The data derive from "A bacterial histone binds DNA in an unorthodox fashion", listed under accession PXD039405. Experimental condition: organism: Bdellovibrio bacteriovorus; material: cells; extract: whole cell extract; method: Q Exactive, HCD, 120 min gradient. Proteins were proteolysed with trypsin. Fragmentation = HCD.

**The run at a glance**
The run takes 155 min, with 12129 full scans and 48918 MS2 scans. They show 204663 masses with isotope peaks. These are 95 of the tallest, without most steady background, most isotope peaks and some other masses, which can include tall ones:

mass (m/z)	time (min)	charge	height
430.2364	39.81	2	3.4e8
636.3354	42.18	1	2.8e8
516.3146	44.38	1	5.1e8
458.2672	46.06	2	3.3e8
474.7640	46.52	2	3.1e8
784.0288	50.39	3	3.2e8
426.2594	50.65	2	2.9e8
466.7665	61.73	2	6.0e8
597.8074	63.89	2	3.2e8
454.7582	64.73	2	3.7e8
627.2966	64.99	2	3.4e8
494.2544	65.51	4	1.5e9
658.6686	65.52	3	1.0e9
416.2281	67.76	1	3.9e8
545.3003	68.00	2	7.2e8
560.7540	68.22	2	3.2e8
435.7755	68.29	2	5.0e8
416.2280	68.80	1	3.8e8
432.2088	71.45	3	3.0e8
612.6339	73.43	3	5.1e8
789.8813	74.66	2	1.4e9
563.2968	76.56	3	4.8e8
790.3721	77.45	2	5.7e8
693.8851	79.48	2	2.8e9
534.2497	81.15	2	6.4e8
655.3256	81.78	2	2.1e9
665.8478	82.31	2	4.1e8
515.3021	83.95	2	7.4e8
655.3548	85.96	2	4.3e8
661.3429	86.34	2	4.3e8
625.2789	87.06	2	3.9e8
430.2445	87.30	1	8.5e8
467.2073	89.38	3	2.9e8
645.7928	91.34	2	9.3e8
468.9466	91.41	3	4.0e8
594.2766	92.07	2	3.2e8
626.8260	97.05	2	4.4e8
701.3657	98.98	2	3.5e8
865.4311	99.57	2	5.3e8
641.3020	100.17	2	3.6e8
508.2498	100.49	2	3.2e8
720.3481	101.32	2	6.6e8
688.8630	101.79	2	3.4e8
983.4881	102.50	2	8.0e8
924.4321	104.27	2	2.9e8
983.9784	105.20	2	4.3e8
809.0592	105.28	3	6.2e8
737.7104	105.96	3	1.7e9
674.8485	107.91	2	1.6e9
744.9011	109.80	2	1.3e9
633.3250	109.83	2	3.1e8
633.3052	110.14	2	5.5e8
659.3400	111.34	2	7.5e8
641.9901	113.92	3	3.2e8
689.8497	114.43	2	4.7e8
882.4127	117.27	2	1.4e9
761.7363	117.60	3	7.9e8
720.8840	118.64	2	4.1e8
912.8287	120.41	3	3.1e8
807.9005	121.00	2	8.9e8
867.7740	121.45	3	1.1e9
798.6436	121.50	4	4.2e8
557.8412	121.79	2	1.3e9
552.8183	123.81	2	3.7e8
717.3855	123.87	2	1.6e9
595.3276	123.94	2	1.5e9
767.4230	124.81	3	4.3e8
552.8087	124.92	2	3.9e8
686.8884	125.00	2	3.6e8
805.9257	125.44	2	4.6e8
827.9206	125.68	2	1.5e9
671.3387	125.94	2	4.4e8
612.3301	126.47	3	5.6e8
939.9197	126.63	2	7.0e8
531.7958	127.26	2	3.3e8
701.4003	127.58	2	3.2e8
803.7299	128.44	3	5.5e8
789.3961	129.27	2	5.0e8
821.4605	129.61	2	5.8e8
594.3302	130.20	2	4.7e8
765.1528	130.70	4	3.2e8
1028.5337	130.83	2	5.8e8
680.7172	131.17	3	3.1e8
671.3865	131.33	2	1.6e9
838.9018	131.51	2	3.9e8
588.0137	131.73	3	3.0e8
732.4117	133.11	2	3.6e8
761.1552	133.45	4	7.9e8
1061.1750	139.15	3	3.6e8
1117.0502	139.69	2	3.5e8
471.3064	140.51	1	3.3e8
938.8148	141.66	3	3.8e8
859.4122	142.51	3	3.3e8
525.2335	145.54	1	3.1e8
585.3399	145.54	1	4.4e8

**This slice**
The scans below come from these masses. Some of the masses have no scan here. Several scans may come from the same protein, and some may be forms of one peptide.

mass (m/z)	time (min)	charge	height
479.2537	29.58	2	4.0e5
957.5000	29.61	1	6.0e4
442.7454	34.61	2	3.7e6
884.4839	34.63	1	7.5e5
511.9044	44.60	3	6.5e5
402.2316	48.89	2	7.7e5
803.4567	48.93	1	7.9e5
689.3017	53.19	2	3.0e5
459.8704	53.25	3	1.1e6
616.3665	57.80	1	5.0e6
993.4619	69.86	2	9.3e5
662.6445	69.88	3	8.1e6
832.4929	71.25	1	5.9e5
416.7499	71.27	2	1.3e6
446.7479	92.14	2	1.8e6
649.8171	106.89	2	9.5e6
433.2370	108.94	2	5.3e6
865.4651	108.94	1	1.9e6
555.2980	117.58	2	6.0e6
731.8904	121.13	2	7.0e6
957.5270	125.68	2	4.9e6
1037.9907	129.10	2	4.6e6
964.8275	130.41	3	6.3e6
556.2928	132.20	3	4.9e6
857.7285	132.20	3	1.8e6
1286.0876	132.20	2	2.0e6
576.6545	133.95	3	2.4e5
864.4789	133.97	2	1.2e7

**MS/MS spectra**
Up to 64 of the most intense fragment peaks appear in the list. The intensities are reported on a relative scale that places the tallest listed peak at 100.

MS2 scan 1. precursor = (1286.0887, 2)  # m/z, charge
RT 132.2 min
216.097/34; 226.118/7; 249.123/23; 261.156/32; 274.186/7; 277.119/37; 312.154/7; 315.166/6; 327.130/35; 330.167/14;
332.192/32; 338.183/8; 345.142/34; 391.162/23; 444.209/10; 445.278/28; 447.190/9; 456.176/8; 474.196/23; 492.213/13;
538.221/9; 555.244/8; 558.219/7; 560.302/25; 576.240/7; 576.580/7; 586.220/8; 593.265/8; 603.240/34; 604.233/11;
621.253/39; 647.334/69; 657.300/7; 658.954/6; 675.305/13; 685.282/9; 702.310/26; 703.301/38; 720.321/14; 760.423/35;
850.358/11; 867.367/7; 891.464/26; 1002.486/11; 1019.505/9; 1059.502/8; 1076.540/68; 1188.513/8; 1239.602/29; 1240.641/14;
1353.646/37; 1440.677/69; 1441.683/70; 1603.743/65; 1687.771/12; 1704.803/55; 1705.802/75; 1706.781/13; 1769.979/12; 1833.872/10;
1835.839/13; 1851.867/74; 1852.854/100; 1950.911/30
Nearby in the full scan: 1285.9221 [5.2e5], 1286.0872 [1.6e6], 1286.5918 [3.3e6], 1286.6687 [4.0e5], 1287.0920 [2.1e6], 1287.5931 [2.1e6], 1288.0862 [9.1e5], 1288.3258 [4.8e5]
Candidate: FENTEVFTYSNYGQMLSDLANK
Estimated confidence: 0.99
Lower-ranked matches: none in contention
Fragment matches: int. NT = 216.097; a2 = 249.123; y2 = 261.156; b2 = 277.119; int. TEV-H2O = 312.154; y3-NH3 = 315.166; int. ENT-H2O = 327.130; int. TEV = 330.167; y3 = 332.192; int. ENT = 345.142; b3 = 391.162; int. NTEV = 444.209; y4 = 445.278; int. MLSD = 447.190; b4-H2O = 474.196; b4 = 492.213; y5 = 560.302; b5-H2O = 603.240; b5-NH3 = 604.233; b5 = 621.253; y6 = 647.334; b6-H2O = 702.310; b6-NH3 = 703.301; b6 = 720.321; y7 = 760.423; b7-NH3 = 850.358; y8 = 891.464; y9-NH3 = 1002.486; y9 = 1019.505; y10-NH3 = 1059.502; y10 = 1076.540; y11 = 1239.602; y12 = 1353.646; y13 = 1440.677; y13 13C = 1441.683; y14 = 1603.743; y15-NH3 = 1687.771; y15 = 1704.803; y15 13C = 1705.802; y16-H2O = 1833.872; y16 = 1851.867; y17 = 1950.911

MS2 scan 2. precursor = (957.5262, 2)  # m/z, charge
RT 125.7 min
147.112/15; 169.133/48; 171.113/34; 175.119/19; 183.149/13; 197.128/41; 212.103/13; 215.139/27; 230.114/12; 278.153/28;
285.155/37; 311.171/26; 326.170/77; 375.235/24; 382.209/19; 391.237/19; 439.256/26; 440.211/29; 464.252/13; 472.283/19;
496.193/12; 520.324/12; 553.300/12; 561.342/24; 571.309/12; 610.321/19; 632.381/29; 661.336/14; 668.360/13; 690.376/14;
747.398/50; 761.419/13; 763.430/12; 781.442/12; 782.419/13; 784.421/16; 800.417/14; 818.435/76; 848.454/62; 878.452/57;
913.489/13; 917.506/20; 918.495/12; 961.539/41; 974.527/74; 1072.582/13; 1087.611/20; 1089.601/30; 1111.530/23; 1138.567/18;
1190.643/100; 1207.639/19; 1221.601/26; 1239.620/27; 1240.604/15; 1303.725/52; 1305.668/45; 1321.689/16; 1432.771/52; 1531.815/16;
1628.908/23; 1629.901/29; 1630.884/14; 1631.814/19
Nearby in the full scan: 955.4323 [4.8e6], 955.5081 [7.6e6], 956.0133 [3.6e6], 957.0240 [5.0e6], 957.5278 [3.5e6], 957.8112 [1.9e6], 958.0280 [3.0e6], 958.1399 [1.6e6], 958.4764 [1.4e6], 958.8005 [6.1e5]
Candidate: VANPVEITQISEAGLIMK selected as M+1
Estimated confidence: 0.99
Lower-ranked matches: none in contention
Fragment matches: y1 = 147.112; b2 = 171.113; y2 = 278.153; b3 = 285.155; int. NPV = 311.171; int. PVE = 326.170; b4 = 382.209; y3 = 391.237; int. PVEI = 439.256; int. NPVE = 440.211; b5-NH3 = 464.252; y5 = 561.342; b6 = 610.321; y6 = 632.381; int. PVEITQ = 668.360; y7 = 761.419; y8 = 848.454; y9 = 961.539; y10-NH3 = 1072.582; y10 = 1089.601; y11 = 1190.643; y12 = 1303.725; y13 = 1432.771; y15 = 1628.908; y15 13C = 1629.901

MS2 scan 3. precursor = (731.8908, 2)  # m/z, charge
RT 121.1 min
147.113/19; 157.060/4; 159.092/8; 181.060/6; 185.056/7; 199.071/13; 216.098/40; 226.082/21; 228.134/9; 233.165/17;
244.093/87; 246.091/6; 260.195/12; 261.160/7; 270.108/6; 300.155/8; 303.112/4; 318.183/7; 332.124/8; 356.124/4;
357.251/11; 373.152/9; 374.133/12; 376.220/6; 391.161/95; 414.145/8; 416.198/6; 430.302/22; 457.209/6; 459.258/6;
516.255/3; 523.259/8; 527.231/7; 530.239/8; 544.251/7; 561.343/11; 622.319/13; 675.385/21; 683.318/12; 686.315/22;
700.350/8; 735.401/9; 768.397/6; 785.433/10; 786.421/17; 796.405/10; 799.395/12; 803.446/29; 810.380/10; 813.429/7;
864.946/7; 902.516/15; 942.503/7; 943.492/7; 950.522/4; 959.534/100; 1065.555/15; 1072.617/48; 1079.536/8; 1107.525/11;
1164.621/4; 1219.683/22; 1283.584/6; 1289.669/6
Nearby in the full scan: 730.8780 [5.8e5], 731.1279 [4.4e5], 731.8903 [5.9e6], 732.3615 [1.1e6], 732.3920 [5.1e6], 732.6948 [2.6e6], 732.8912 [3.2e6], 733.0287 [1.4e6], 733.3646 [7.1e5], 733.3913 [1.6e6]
Candidate: NEFLGVQNMGLIK
Estimated confidence: 0.99
Lower-ranked matches: none in contention
Fragment matches: y1 = 147.113; a2 = 216.098; b2-H2O = 226.082; int. VQ = 228.134; int. FL-CO = 233.165; b2 = 244.093; int. NM = 246.091; y2 = 260.195; int. FL = 261.160; int. NMG = 303.112; int. FLG = 318.183; b3-H2O = 373.152; b3-NH3 = 374.133; b3 = 391.161; int. NMGL = 416.198; y4 = 430.302; y5 = 561.343; y6 = 675.385; y7-NH3 = 786.421; y7 = 803.446; y8 = 902.516; y9-NH3 = 942.503; y9 = 959.534; y10 = 1072.617; y11 = 1219.683

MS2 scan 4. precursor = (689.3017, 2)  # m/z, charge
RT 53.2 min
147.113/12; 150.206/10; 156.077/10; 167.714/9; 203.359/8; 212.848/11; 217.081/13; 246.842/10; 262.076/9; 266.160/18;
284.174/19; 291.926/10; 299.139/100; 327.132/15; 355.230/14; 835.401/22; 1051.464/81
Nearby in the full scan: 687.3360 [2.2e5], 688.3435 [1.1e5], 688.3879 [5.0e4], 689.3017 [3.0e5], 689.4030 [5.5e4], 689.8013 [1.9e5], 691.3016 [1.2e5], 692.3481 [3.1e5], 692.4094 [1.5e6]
Candidate: YYSESFTTDHK
Estimated confidence: 0.90
Lower-ranked matches: none in contention
Fragment matches: y1 = 147.113; int. SE = 217.081; y2-H2O = 266.160; y2 = 284.174; a2 = 299.139; b2 = 327.132; y7 = 835.401; y9 = 1051.464

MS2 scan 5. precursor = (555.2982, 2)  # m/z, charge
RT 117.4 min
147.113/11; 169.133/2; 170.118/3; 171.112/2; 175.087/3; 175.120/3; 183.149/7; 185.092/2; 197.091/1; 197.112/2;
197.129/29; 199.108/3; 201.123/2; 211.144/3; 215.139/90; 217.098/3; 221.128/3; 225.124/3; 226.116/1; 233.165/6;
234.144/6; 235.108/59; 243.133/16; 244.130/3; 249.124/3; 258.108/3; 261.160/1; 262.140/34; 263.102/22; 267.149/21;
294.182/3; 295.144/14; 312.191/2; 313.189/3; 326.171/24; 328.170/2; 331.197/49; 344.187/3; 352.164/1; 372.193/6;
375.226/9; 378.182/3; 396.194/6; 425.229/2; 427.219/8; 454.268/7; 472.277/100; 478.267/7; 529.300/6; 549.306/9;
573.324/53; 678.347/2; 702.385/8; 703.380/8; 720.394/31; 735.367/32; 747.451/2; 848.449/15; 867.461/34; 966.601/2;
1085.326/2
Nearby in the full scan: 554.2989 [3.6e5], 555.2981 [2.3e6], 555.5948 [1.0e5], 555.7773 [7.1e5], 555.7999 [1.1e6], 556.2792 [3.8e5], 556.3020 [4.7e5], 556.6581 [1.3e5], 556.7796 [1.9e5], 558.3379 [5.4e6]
Candidate: EIFFTPLDK
Estimated confidence: 0.99
Lower-ranked matches: none in contention
Fragment matches: y1 = 147.113; int. TP-CO = 171.112; int. PL-CO = 183.149; int. TP = 199.108; int. PL = 211.144; a2 = 215.139; int. FT-CO = 221.128; b2-H2O = 225.124; int. IF-CO = 233.165; b2 = 243.133; y2-H2O = 244.130; int. FT = 249.124; int. IF = 261.160; y2 = 262.140; int. FF-CO = 267.149; int. TPL-H2O = 294.182; int. FF = 295.144; int. TPL = 312.191; int. PLD = 326.171; b3-H2O = 372.193; y3 = 375.226; int. FFT-H2O = 378.182; int. FFT = 396.194; y7-H2O 2+ = 425.229; int. TPLD = 427.219; y4-H2O = 454.268; y4 = 472.277; y5 = 573.324; y6-H2O = 702.385; y6 = 720.394; b6 = 735.367; b7 = 848.449; y7 = 867.461
Probable second peptide in the scan: DFLGEAFPSK, 2+, precursor 555.78. Ions: y2 = 234.144; b2 = 263.102; y3 = 331.197; y4 = 478.267; y5 = 549.306; y6 = 678.347

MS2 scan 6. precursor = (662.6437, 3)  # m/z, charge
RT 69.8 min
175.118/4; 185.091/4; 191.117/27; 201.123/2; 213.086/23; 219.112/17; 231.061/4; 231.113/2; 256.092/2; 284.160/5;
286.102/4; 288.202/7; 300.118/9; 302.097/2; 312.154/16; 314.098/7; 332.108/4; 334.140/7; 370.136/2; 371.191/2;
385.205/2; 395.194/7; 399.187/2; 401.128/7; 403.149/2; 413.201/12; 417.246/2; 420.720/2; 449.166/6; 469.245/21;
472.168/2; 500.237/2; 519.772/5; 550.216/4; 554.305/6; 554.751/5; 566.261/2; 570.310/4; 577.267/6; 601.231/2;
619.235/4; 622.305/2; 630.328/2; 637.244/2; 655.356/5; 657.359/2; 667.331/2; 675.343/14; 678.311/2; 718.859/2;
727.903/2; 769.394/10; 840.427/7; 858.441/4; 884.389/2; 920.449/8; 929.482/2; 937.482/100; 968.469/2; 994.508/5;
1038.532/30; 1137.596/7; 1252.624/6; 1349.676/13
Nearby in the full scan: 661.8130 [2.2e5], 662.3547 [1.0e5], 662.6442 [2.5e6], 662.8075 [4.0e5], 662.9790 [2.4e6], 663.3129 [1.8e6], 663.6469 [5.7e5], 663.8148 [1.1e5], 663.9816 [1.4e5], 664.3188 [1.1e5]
Candidate: FADDTSPDVTPANTHELR
Estimated confidence: 0.99
Lower-ranked matches: none in contention
Fragment matches: y1 = 175.118; int. SP = 185.091; a2 = 191.117; int. VT = 201.123; int. PD = 213.086; b2 = 219.112; int. DD = 231.061; y2 = 288.202; int. SPD = 300.118; int. ADD = 302.097; int. PDV = 312.154; int. DDT-H2O = 314.098; int. DDT = 332.108; b3 = 334.140; y6 2+ = 385.205; int. SPDV = 399.187; int. PDVT = 413.201; y3 = 417.246; y7 2+ = 420.720; b4 = 449.166; y8 2+ = 469.245; y9 2+ = 519.772; b5 = 550.216; y4 = 554.305; b6-H2O = 619.235; b6 = 637.244; y5 = 655.356; y12 2+ = 675.343; y13 2+ = 718.859; y6 = 769.394; y7 = 840.427; y8-NH3 = 920.449; y8 = 937.482; y9 = 1038.532; y10 = 1137.596; y11 = 1252.624; y12 = 1349.676

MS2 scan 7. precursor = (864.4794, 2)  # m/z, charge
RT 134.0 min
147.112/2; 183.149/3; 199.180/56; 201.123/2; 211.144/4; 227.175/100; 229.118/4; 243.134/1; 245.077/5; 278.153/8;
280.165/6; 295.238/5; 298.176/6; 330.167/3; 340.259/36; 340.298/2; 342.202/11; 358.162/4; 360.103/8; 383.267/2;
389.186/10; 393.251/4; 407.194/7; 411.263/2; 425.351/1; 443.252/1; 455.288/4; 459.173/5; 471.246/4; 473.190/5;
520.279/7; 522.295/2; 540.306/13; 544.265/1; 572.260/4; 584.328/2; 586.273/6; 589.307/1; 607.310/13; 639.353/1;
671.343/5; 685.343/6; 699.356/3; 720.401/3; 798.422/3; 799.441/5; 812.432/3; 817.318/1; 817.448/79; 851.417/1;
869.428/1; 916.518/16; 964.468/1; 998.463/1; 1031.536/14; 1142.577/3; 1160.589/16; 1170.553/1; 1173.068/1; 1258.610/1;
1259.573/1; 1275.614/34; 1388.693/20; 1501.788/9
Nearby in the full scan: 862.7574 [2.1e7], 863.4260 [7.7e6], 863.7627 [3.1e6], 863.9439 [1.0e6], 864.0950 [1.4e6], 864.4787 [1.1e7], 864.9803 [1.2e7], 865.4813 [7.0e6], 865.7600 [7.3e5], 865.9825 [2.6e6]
Candidate: ILLLDEDVPLSIEMK
Estimated confidence: 0.99
Lower-ranked matches: none in contention
Fragment matches: y1 = 147.112; int. PL-CO = 183.149; a2 = 199.180; int. LS = 201.123; int. PL = 211.144; b2 = 227.175; int. LD = 229.118; int. IE = 243.134; int. DE = 245.077; y2 = 278.153; int. PLS-H2O = 280.165; int. PLS = 298.176; int. SIE = 330.167; b3 = 340.259; int. LLD = 342.202; int. LDE = 358.162; int. DED = 360.103; y3-H2O = 389.186; y3 = 407.194; int. PLSI = 411.263; int. LSIE = 443.252; int. LLLD = 455.288; int. DEDV = 459.173; int. LLDE = 471.246; int. LDED = 473.190; y4 = 520.279; int. PLSIE = 540.306; y5-H2O = 589.307; y5 = 607.310; int. PLSIEM = 671.343; y6 = 720.401; y7-H2O = 799.441; b7 = 812.432; y7 = 817.448; y8 = 916.518; y9 = 1031.536; y10-H2O = 1142.577; y10 = 1160.589; y11 = 1275.614; y12 = 1388.693; y13 = 1501.788

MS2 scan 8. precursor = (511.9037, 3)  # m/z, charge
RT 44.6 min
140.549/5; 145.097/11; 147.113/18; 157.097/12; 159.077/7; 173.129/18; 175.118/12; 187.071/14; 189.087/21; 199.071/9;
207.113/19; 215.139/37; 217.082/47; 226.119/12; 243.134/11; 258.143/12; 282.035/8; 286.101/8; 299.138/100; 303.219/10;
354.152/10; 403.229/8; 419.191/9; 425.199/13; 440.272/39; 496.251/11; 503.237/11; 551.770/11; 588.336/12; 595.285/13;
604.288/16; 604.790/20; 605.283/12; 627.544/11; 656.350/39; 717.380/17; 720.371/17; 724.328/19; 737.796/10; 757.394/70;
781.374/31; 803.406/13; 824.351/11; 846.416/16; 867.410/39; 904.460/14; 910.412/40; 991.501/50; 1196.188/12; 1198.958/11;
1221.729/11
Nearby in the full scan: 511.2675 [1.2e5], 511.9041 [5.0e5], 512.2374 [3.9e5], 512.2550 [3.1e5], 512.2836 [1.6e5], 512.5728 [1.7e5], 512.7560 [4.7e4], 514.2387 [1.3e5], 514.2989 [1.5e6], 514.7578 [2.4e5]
Candidate: YYSESFTTDHKR
Estimated confidence: 0.99
Lower-ranked matches: none in contention
Fragment matches: y1 = 175.118; a2 = 299.138; y3 = 440.272; y8 2+ = 496.251; y9-H2O 2+ = 551.770; y10-H2O 2+ = 595.285; y10 2+ = 604.288; y10 2+ 13C = 604.790; y5 = 656.350; y6 = 757.394; y7 = 904.460; y8 = 991.501

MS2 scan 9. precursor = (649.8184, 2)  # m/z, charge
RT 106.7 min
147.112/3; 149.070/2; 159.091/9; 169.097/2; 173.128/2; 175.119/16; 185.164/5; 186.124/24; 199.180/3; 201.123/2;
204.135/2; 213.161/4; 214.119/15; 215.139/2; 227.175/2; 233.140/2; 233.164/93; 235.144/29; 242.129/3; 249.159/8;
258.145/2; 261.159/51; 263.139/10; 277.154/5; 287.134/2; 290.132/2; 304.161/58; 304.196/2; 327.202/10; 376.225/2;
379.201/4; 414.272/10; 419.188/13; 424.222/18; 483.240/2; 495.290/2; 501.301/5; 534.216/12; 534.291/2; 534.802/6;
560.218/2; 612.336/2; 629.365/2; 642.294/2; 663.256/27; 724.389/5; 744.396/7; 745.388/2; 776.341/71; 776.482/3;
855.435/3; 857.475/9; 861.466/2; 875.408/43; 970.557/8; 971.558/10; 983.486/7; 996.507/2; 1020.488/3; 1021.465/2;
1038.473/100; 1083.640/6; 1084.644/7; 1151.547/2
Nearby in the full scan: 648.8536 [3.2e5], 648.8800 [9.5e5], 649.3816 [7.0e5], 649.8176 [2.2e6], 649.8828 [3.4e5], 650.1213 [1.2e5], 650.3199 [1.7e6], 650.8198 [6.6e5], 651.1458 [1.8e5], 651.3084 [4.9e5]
Candidate: FIYVLEDDER
Estimated confidence: 0.99
Lower-ranked matches: none in contention
Fragment matches: y1 = 175.119; int. VL-CO = 185.164; int. VL = 213.161; a2 = 233.164; int. YV-CO = 235.144; int. IY-CO = 249.159; b2 = 261.159; int. YV = 263.139; int. IY = 277.154; y2-NH3 = 287.134; y2 = 304.161; int. IYV = 376.225; y3 = 419.188; b3 = 424.222; y4 = 534.216; y5 = 663.256; y6 = 776.341; y7 = 875.408; y8 = 1038.473; y9 = 1151.547
Probable second peptide in the scan: NVLLIDQSPIGK, 2+, precursor 648.88. Ions: y1 = 147.112; y2 = 204.135; b2 = 214.119; b3 = 327.202; y4 = 414.272; y5 = 501.301; y6 = 629.365; y8 = 857.475; y9 = 970.557; y10 = 1083.640

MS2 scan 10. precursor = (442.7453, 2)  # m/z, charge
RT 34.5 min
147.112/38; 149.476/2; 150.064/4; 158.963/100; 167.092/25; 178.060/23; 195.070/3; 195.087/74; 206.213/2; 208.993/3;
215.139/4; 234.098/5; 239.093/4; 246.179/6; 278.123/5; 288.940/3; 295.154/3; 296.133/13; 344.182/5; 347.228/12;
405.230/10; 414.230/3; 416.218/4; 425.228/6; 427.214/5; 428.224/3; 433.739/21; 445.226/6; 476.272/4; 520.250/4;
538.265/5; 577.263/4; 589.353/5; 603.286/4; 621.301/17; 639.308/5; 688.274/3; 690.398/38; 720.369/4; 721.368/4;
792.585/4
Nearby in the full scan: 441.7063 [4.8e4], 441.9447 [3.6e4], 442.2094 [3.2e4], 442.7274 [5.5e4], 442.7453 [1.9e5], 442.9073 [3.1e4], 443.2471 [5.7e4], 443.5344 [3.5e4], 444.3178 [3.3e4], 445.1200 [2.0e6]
Candidate: GHTLETVK
Estimated confidence: 0.99
Lower-ranked matches: none in contention
Fragment matches: y1 = 147.112; a2 = 167.092; b2 = 195.087; int. TL = 215.139; y2 = 246.179; b3-H2O = 278.123; b3 = 296.133; int. TLE = 344.182; y3 = 347.228; y7-H2O 2+ = 405.230; y7 2+ = 414.230; parent-H2O 2+ = 433.739; int. TLET = 445.226; y4 = 476.272; b5-H2O = 520.250; b5 = 538.265; y5 = 589.353; b6-H2O = 621.301; b6 = 639.308; y6 = 690.398; b7-H2O = 720.369

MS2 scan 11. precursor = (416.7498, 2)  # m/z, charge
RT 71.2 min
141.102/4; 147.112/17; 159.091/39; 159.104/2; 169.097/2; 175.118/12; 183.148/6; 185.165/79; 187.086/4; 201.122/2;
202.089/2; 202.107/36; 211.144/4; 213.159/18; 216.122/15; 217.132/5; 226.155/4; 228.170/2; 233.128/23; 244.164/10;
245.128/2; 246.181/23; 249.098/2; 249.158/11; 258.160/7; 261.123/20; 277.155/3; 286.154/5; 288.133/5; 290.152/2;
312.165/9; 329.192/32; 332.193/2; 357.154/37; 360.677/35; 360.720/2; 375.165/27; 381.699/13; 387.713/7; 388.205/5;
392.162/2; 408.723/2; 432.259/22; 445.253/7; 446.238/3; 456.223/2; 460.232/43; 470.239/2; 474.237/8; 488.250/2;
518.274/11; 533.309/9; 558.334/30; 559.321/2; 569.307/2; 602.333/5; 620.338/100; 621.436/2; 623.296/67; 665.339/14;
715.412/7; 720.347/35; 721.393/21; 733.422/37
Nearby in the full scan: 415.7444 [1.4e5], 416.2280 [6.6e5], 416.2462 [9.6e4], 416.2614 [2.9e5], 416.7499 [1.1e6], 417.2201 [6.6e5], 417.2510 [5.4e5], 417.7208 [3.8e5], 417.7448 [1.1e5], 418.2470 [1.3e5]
Candidate: VLSTWVK
Estimated confidence: 0.99
Lower-ranked matches: none in contention
Fragment matches: y1 = 147.112; imm W = 159.091; a2 = 185.165; b2 = 213.159; y2-H2O = 228.170; y2 = 246.181; int. STW-H2O = 357.154; int. STW = 375.165; y3 = 432.259; int. STWV = 474.237; int. LSTW = 488.250; y4 = 533.309; b5-H2O = 569.307; y5-H2O = 602.333; y5 = 620.338; y6-H2O = 715.412; y6 = 733.422

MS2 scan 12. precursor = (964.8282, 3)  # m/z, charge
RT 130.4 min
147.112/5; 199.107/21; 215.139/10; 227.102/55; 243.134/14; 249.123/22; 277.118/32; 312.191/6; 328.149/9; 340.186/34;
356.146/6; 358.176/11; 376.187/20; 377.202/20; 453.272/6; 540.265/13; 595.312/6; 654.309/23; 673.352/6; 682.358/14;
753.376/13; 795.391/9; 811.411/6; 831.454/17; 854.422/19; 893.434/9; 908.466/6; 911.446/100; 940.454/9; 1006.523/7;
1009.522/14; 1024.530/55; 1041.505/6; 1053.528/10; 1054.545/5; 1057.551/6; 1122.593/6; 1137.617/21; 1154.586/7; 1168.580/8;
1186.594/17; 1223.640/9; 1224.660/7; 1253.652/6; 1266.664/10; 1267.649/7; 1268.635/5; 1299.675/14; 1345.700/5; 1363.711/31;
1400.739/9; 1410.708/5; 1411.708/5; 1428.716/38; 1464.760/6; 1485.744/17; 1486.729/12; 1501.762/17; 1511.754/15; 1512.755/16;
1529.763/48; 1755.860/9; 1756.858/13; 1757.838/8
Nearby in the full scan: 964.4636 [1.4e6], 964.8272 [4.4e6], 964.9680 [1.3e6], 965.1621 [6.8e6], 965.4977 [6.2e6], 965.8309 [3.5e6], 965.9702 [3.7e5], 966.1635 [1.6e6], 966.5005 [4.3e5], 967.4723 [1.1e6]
Candidate: EFVLWRPEELETPEIIGTVNYTEK
Estimated confidence: 0.99
Lower-ranked matches: none in contention
Fragment matches: y1 = 147.112; int. TP = 199.107; int. EL-CO = 215.139; int. PE = 227.102; int. EL = 243.134; a2 = 249.123; b2 = 277.118; int. ETP = 328.149; int. PEI = 340.186; int. PEE = 356.146; b3-H2O = 358.176; b3 = 376.187; y3 = 377.202; int. PEII = 453.272; y4 = 540.265; y5 = 654.309; y12-H2O 2+ = 673.352; y12 2+ = 682.358; y6 = 753.376; b6 = 831.454; y7 = 854.422; y8-H2O = 893.434; y8 = 911.446; y9-H2O = 1006.523; y9 = 1024.530; b8 = 1057.551; y10 = 1137.617; b9-H2O = 1168.580; b9 = 1186.594; y11 = 1266.664; b10 = 1299.675; y12-H2O = 1345.700; y12 = 1363.711; b11-H2O = 1410.708; b11-H2O 13C = 1411.708; b11 = 1428.716; y13 = 1464.760; a12 = 1501.762; b12-H2O = 1511.754; b12-H2O 13C = 1512.755; b12 = 1529.763; b14 = 1755.860; b14 13C = 1756.858

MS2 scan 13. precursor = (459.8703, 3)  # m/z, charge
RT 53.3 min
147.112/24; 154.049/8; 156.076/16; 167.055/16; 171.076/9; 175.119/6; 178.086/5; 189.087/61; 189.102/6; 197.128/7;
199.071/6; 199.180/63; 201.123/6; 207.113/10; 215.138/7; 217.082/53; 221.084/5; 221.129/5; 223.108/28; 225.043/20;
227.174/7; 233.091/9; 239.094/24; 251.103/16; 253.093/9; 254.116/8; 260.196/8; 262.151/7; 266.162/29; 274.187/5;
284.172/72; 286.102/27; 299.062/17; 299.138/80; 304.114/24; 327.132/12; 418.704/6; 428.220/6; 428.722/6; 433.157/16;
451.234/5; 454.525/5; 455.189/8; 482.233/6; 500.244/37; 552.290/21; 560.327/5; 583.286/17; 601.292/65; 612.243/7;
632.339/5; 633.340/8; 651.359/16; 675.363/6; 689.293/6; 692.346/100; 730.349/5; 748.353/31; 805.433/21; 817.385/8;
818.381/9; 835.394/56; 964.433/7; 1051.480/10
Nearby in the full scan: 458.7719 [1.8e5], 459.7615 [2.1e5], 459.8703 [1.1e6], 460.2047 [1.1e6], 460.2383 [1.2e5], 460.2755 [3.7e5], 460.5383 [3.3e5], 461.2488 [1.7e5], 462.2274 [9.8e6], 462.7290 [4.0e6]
The same neutral mass as scan 4, at another charge and at about the same time. Recurring here: that scan's b2, y1, y2 and y7.
Candidate: YYSESFTTDHK
Estimated confidence: 0.99
Lower-ranked matches: none in contention
Fragment matches: y1 = 147.112; y2-H2O = 266.162; y2 = 284.172; int. SES-H2O = 286.102; a2 = 299.138; int. SES = 304.114; b2 = 327.132; int. TTDH = 455.189; y4-H2O = 482.233; y4 = 500.244; y5-H2O = 583.286; y5 = 601.292; y6-H2O = 730.349; y6 = 748.353; y7-H2O = 817.385; y7 = 835.394; y8 = 964.433

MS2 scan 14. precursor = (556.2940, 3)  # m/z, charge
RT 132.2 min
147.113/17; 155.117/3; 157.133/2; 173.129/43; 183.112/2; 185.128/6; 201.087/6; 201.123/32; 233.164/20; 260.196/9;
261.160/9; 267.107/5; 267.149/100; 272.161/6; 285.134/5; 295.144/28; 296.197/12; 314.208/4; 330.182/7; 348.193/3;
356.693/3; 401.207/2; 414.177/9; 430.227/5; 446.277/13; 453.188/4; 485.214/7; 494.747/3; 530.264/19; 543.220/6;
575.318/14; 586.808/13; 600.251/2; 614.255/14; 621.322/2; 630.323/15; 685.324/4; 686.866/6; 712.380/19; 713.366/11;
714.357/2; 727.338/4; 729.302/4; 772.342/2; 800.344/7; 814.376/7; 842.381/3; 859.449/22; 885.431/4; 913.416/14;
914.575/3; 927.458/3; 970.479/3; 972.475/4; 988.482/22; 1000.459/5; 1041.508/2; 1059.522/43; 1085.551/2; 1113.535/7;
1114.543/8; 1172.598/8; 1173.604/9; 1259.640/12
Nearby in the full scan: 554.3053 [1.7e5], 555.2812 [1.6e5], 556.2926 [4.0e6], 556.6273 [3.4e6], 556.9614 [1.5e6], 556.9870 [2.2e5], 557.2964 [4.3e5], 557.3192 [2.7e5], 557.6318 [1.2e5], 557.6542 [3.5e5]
Candidate: FFLSLAEFHEWLK
Estimated confidence: 0.99
Lower-ranked matches: none in contention
Fragment matches: y1 = 147.113; int. LA-CO = 157.133; int. LS-CO = 173.129; int. LS-H2O = 183.112; int. LA = 185.128; int. AE = 201.087; int. LS = 201.123; int. FL-CO = 233.164; y2 = 260.196; int. FL = 261.160; int. HE = 267.107; a2 = 267.149; int. SLA = 272.161; int. FH = 285.134; b2 = 295.144; int. LSL-H2O = 296.197; int. LSL = 314.208; int. FLS-H2O = 330.182; int. FLS = 348.193; y5 2+ = 356.693; int. EFH = 414.177; y6 2+ = 430.227; y3 = 446.277; int. HEW = 453.188; int. AEFH = 485.214; y7 2+ = 494.747; y8 2+ = 530.264; int. EFHE = 543.220; y4 = 575.318; y9 2+ = 586.808; int. FHEW = 600.251; y10-H2O 2+ = 621.322; y10 2+ = 630.323; y11 2+ = 686.866; y5 = 712.380; y6 = 859.449; y7-H2O = 970.479; y7 = 988.482; y8-H2O = 1041.508; y8 = 1059.522; y9 = 1172.598; y9 13C = 1173.604; y10 = 1259.640

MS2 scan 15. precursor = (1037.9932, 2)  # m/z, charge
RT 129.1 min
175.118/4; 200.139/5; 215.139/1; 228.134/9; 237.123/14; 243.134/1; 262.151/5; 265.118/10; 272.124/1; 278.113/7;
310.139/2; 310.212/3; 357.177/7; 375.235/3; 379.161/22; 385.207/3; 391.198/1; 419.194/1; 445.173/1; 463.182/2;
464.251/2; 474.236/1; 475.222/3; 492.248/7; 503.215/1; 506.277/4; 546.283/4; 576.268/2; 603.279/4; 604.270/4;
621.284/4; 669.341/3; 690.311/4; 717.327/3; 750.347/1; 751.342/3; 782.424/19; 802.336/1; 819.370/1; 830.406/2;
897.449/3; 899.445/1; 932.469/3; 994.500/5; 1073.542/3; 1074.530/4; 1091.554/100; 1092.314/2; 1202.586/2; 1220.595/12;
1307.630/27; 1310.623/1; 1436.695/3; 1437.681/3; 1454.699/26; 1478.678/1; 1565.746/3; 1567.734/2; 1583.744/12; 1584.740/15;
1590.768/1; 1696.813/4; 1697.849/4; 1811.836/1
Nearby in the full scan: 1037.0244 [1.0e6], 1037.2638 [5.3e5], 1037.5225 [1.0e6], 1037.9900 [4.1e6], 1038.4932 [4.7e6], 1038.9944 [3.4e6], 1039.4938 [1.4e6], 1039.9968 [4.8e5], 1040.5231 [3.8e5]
Candidate: TYNLEFSEPPDLYMISR
Estimated confidence: 0.99
Lower-ranked matches: none in contention
Fragment matches: y1 = 175.118; int. NL-CO = 200.139; int. LE-CO = 215.139; int. NL = 228.134; a2 = 237.123; int. LE = 243.134; y2 = 262.151; b2 = 265.118; int. YN = 278.113; int. PPD = 310.139; int. NLE = 357.177; y3 = 375.235; b3 = 379.161; int. YNL = 391.198; a4 = 464.251; b4-H2O = 474.236; b4-NH3 = 475.222; b4 = 492.248; y4 = 506.277; y9 2+ = 546.283; b5-H2O = 603.279; b5-NH3 = 604.270; b5 = 621.284; y5 = 669.341; int. PPDLYM = 717.327; b6-H2O = 750.347; y6 = 782.424; y7 = 897.449; y8 = 994.500; y9-H2O = 1073.542; y9-NH3 = 1074.530; y9 = 1091.554; y10-H2O = 1202.586; y10 = 1220.595; y11 = 1307.630; y12-H2O = 1436.695; y12-NH3 = 1437.681; y12 = 1454.699; y13-H2O = 1565.746; y13 = 1583.744; y13 13C = 1584.740; y14 = 1696.813

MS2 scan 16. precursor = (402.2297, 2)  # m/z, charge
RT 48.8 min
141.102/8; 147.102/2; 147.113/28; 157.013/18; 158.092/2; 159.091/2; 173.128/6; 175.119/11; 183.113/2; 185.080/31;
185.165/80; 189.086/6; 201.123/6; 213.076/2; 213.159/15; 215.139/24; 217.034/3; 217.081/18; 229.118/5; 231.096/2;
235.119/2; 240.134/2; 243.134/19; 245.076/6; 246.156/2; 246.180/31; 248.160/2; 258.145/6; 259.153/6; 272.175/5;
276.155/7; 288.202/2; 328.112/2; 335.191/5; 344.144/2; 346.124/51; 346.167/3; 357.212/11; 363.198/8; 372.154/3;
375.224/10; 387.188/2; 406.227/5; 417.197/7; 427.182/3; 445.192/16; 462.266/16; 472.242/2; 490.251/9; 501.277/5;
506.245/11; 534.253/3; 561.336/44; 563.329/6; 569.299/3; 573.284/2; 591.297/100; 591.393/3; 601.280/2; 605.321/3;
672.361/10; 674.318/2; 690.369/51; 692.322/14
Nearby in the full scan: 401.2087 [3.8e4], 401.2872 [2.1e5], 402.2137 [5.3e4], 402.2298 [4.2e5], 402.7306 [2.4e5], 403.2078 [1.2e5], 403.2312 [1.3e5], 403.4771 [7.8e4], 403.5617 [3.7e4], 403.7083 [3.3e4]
Candidate: LVTDEVK
Estimated confidence: 0.99
Lower-ranked matches: none in contention
Fragment matches: y1 = 147.113; int. VT-CO = 173.128; int. VT-H2O = 183.113; a2 = 185.165; int. TD-CO = 189.086; int. VT = 201.123; b2 = 213.159; int. TD = 217.081; int. EV = 229.118; int. DE = 245.076; y2 = 246.180; int. TDE-H2O = 328.112; int. DEV = 344.144; int. TDE = 346.124; y3-H2O = 357.212; y3 = 375.224; int. VTDE = 445.192; y4-H2O = 472.242; y4 = 490.251; y5-H2O = 573.284; y5 = 591.297; y6-H2O = 672.361; y6 = 690.369

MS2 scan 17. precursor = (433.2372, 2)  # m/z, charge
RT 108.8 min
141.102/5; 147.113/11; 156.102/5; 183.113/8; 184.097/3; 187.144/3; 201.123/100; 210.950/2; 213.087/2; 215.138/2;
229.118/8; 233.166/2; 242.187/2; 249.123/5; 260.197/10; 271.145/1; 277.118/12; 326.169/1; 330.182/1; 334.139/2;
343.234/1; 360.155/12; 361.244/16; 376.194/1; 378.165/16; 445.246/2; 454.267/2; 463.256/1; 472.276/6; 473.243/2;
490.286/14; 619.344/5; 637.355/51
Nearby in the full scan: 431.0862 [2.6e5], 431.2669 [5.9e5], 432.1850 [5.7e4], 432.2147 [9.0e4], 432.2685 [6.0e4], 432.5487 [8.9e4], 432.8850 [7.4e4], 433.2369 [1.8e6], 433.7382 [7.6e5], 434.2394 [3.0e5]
Candidate: DLFETLK
Estimated confidence: 0.99
Lower-ranked matches: none in contention
Fragment matches: y1 = 147.113; int. TL-CO = 187.144; a2 = 201.123; int. TL = 215.138; b2 = 229.118; y2-H2O = 242.187; int. FE-CO = 249.123; y2 = 260.197; int. FE = 277.118; y3-H2O = 343.234; int. FET-H2O = 360.155; y3 = 361.244; int. FET = 378.165; y4-H2O = 472.276; y4 = 490.286; y5-H2O = 619.344; y5 = 637.355

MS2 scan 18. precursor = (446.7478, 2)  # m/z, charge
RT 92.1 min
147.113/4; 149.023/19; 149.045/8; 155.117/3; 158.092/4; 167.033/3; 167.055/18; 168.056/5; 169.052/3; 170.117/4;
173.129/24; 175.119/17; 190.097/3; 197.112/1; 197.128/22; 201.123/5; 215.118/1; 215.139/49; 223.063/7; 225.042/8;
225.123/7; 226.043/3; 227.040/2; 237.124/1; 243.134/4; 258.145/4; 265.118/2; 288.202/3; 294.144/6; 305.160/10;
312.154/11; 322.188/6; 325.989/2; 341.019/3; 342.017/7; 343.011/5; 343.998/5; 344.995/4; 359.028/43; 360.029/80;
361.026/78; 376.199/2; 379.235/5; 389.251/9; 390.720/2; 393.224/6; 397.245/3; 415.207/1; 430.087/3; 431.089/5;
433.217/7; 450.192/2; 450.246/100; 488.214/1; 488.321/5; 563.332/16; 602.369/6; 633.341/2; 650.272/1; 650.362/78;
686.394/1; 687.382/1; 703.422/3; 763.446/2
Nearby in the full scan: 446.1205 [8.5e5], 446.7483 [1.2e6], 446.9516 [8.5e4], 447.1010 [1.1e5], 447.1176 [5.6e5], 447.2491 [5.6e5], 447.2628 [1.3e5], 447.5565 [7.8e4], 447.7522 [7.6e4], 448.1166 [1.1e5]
Candidate: EISIGAFR
Estimated confidence: 0.99
Lower-ranked matches: none in contention
Fragment matches: y1-NH3 = 158.092; int. IS-CO = 173.129; y1 = 175.119; int. IS = 201.123; a2 = 215.139; b2-H2O = 225.123; b2 = 243.134; int. SIG = 258.145; y2-NH3 = 305.160; b3-H2O = 312.154; y2 = 322.188; y3-NH3 = 376.199; y3 = 393.224; y4-NH3 = 433.217; y4 = 450.246; y5 = 563.332; y6-NH3 = 633.341; y6 = 650.362; y7 = 763.446

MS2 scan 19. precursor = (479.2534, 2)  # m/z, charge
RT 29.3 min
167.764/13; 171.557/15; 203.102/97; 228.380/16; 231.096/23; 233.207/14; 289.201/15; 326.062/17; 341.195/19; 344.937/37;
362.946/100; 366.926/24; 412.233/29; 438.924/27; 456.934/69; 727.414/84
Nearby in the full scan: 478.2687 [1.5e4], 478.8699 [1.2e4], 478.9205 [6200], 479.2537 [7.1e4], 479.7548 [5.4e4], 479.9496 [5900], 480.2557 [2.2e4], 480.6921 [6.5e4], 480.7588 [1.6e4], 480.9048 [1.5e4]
Candidate: TETTIAGHK
Estimated confidence: 0.90
Lower-ranked matches: none in contention
Fragment matches: a2 = 203.102; b2 = 231.096; y3 = 341.195; y4 = 412.233; y7 = 727.414

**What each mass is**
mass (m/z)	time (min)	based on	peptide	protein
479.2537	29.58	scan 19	TETTIAGHK	Uncharacterized protein (Q6ML03)
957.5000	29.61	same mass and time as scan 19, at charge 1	TETTIAGHK	Uncharacterized protein (Q6ML03)
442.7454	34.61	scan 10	GHTLETVK	Uncharacterized protein (Q6ML03)
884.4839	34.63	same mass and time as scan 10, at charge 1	GHTLETVK	Uncharacterized protein (Q6ML03)
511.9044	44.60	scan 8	YYSESFTTDHKR	Uncharacterized protein (Q6ML03)
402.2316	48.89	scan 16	LVTDEVK	Uncharacterized protein (Q6ML03)
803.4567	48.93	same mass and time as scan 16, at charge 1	LVTDEVK	Uncharacterized protein (Q6ML03)
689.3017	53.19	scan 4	YYSESFTTDHK	Uncharacterized protein (Q6ML03)
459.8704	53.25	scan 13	YYSESFTTDHK	Uncharacterized protein (Q6ML03)
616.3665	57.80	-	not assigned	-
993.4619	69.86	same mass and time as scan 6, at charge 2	FADDTSPDVTPANTHELR	Uncharacterized protein (Q6ML03)
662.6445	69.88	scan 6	FADDTSPDVTPANTHELR	Uncharacterized protein (Q6ML03)
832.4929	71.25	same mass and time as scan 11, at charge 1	VLSTWVK	Uncharacterized protein (Q6ML03)
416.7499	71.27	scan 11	VLSTWVK	Uncharacterized protein (Q6ML03)
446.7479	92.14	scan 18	EISIGAFR	Uncharacterized protein (Q6ML03)
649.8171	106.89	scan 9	FIYVLEDDER	Uncharacterized protein (Q6ML03)
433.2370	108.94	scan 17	DLFETLK	Uncharacterized protein (Q6ML03)
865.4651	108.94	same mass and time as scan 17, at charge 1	DLFETLK	Uncharacterized protein (Q6ML03)
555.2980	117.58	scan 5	EIFFTPLDK	Uncharacterized protein (Q6ML03)
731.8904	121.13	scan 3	NEFLGVQNMGLIK	Uncharacterized protein (Q6ML03)
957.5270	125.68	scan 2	VANPVEITQISEAGLIMK selected as M+1	Uncharacterized protein (Q6ML03)
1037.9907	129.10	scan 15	TYNLEFSEPPDLYMISR	Uncharacterized protein (Q6ML03)
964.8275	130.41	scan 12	EFVLWRPEELETPEIIGTVNYTEK	Uncharacterized protein (Q6ML03)
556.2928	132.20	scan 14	FFLSLAEFHEWLK	Uncharacterized protein (Q6ML03)
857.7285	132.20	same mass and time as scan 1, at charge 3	FENTEVFTYSNYGQMLSDLANK	Uncharacterized protein (Q6ML03)
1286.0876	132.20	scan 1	FENTEVFTYSNYGQMLSDLANK	Uncharacterized protein (Q6ML03)
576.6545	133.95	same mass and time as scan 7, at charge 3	ILLLDEDVPLSIEMK	Uncharacterized protein (Q6ML03)
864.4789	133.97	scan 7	ILLLDEDVPLSIEMK	Uncharacterized protein (Q6ML03)

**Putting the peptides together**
- Scans 1, 2, 3, 4, 5, 6, 7, 8, 9, 10, 11, 12, 13, 14, 15, 16, 17, 18 and 19: 18 peptides of Uncharacterized protein (Bd2223, Q6ML03). These scans cover residues 3-12, 16-22, 32-44, 61-78, 84-96, 209-220, 263-270, 279-293, 300-321, 364-380, 383-405, 423-431, 438-455 and 459-490 of its 529 residues.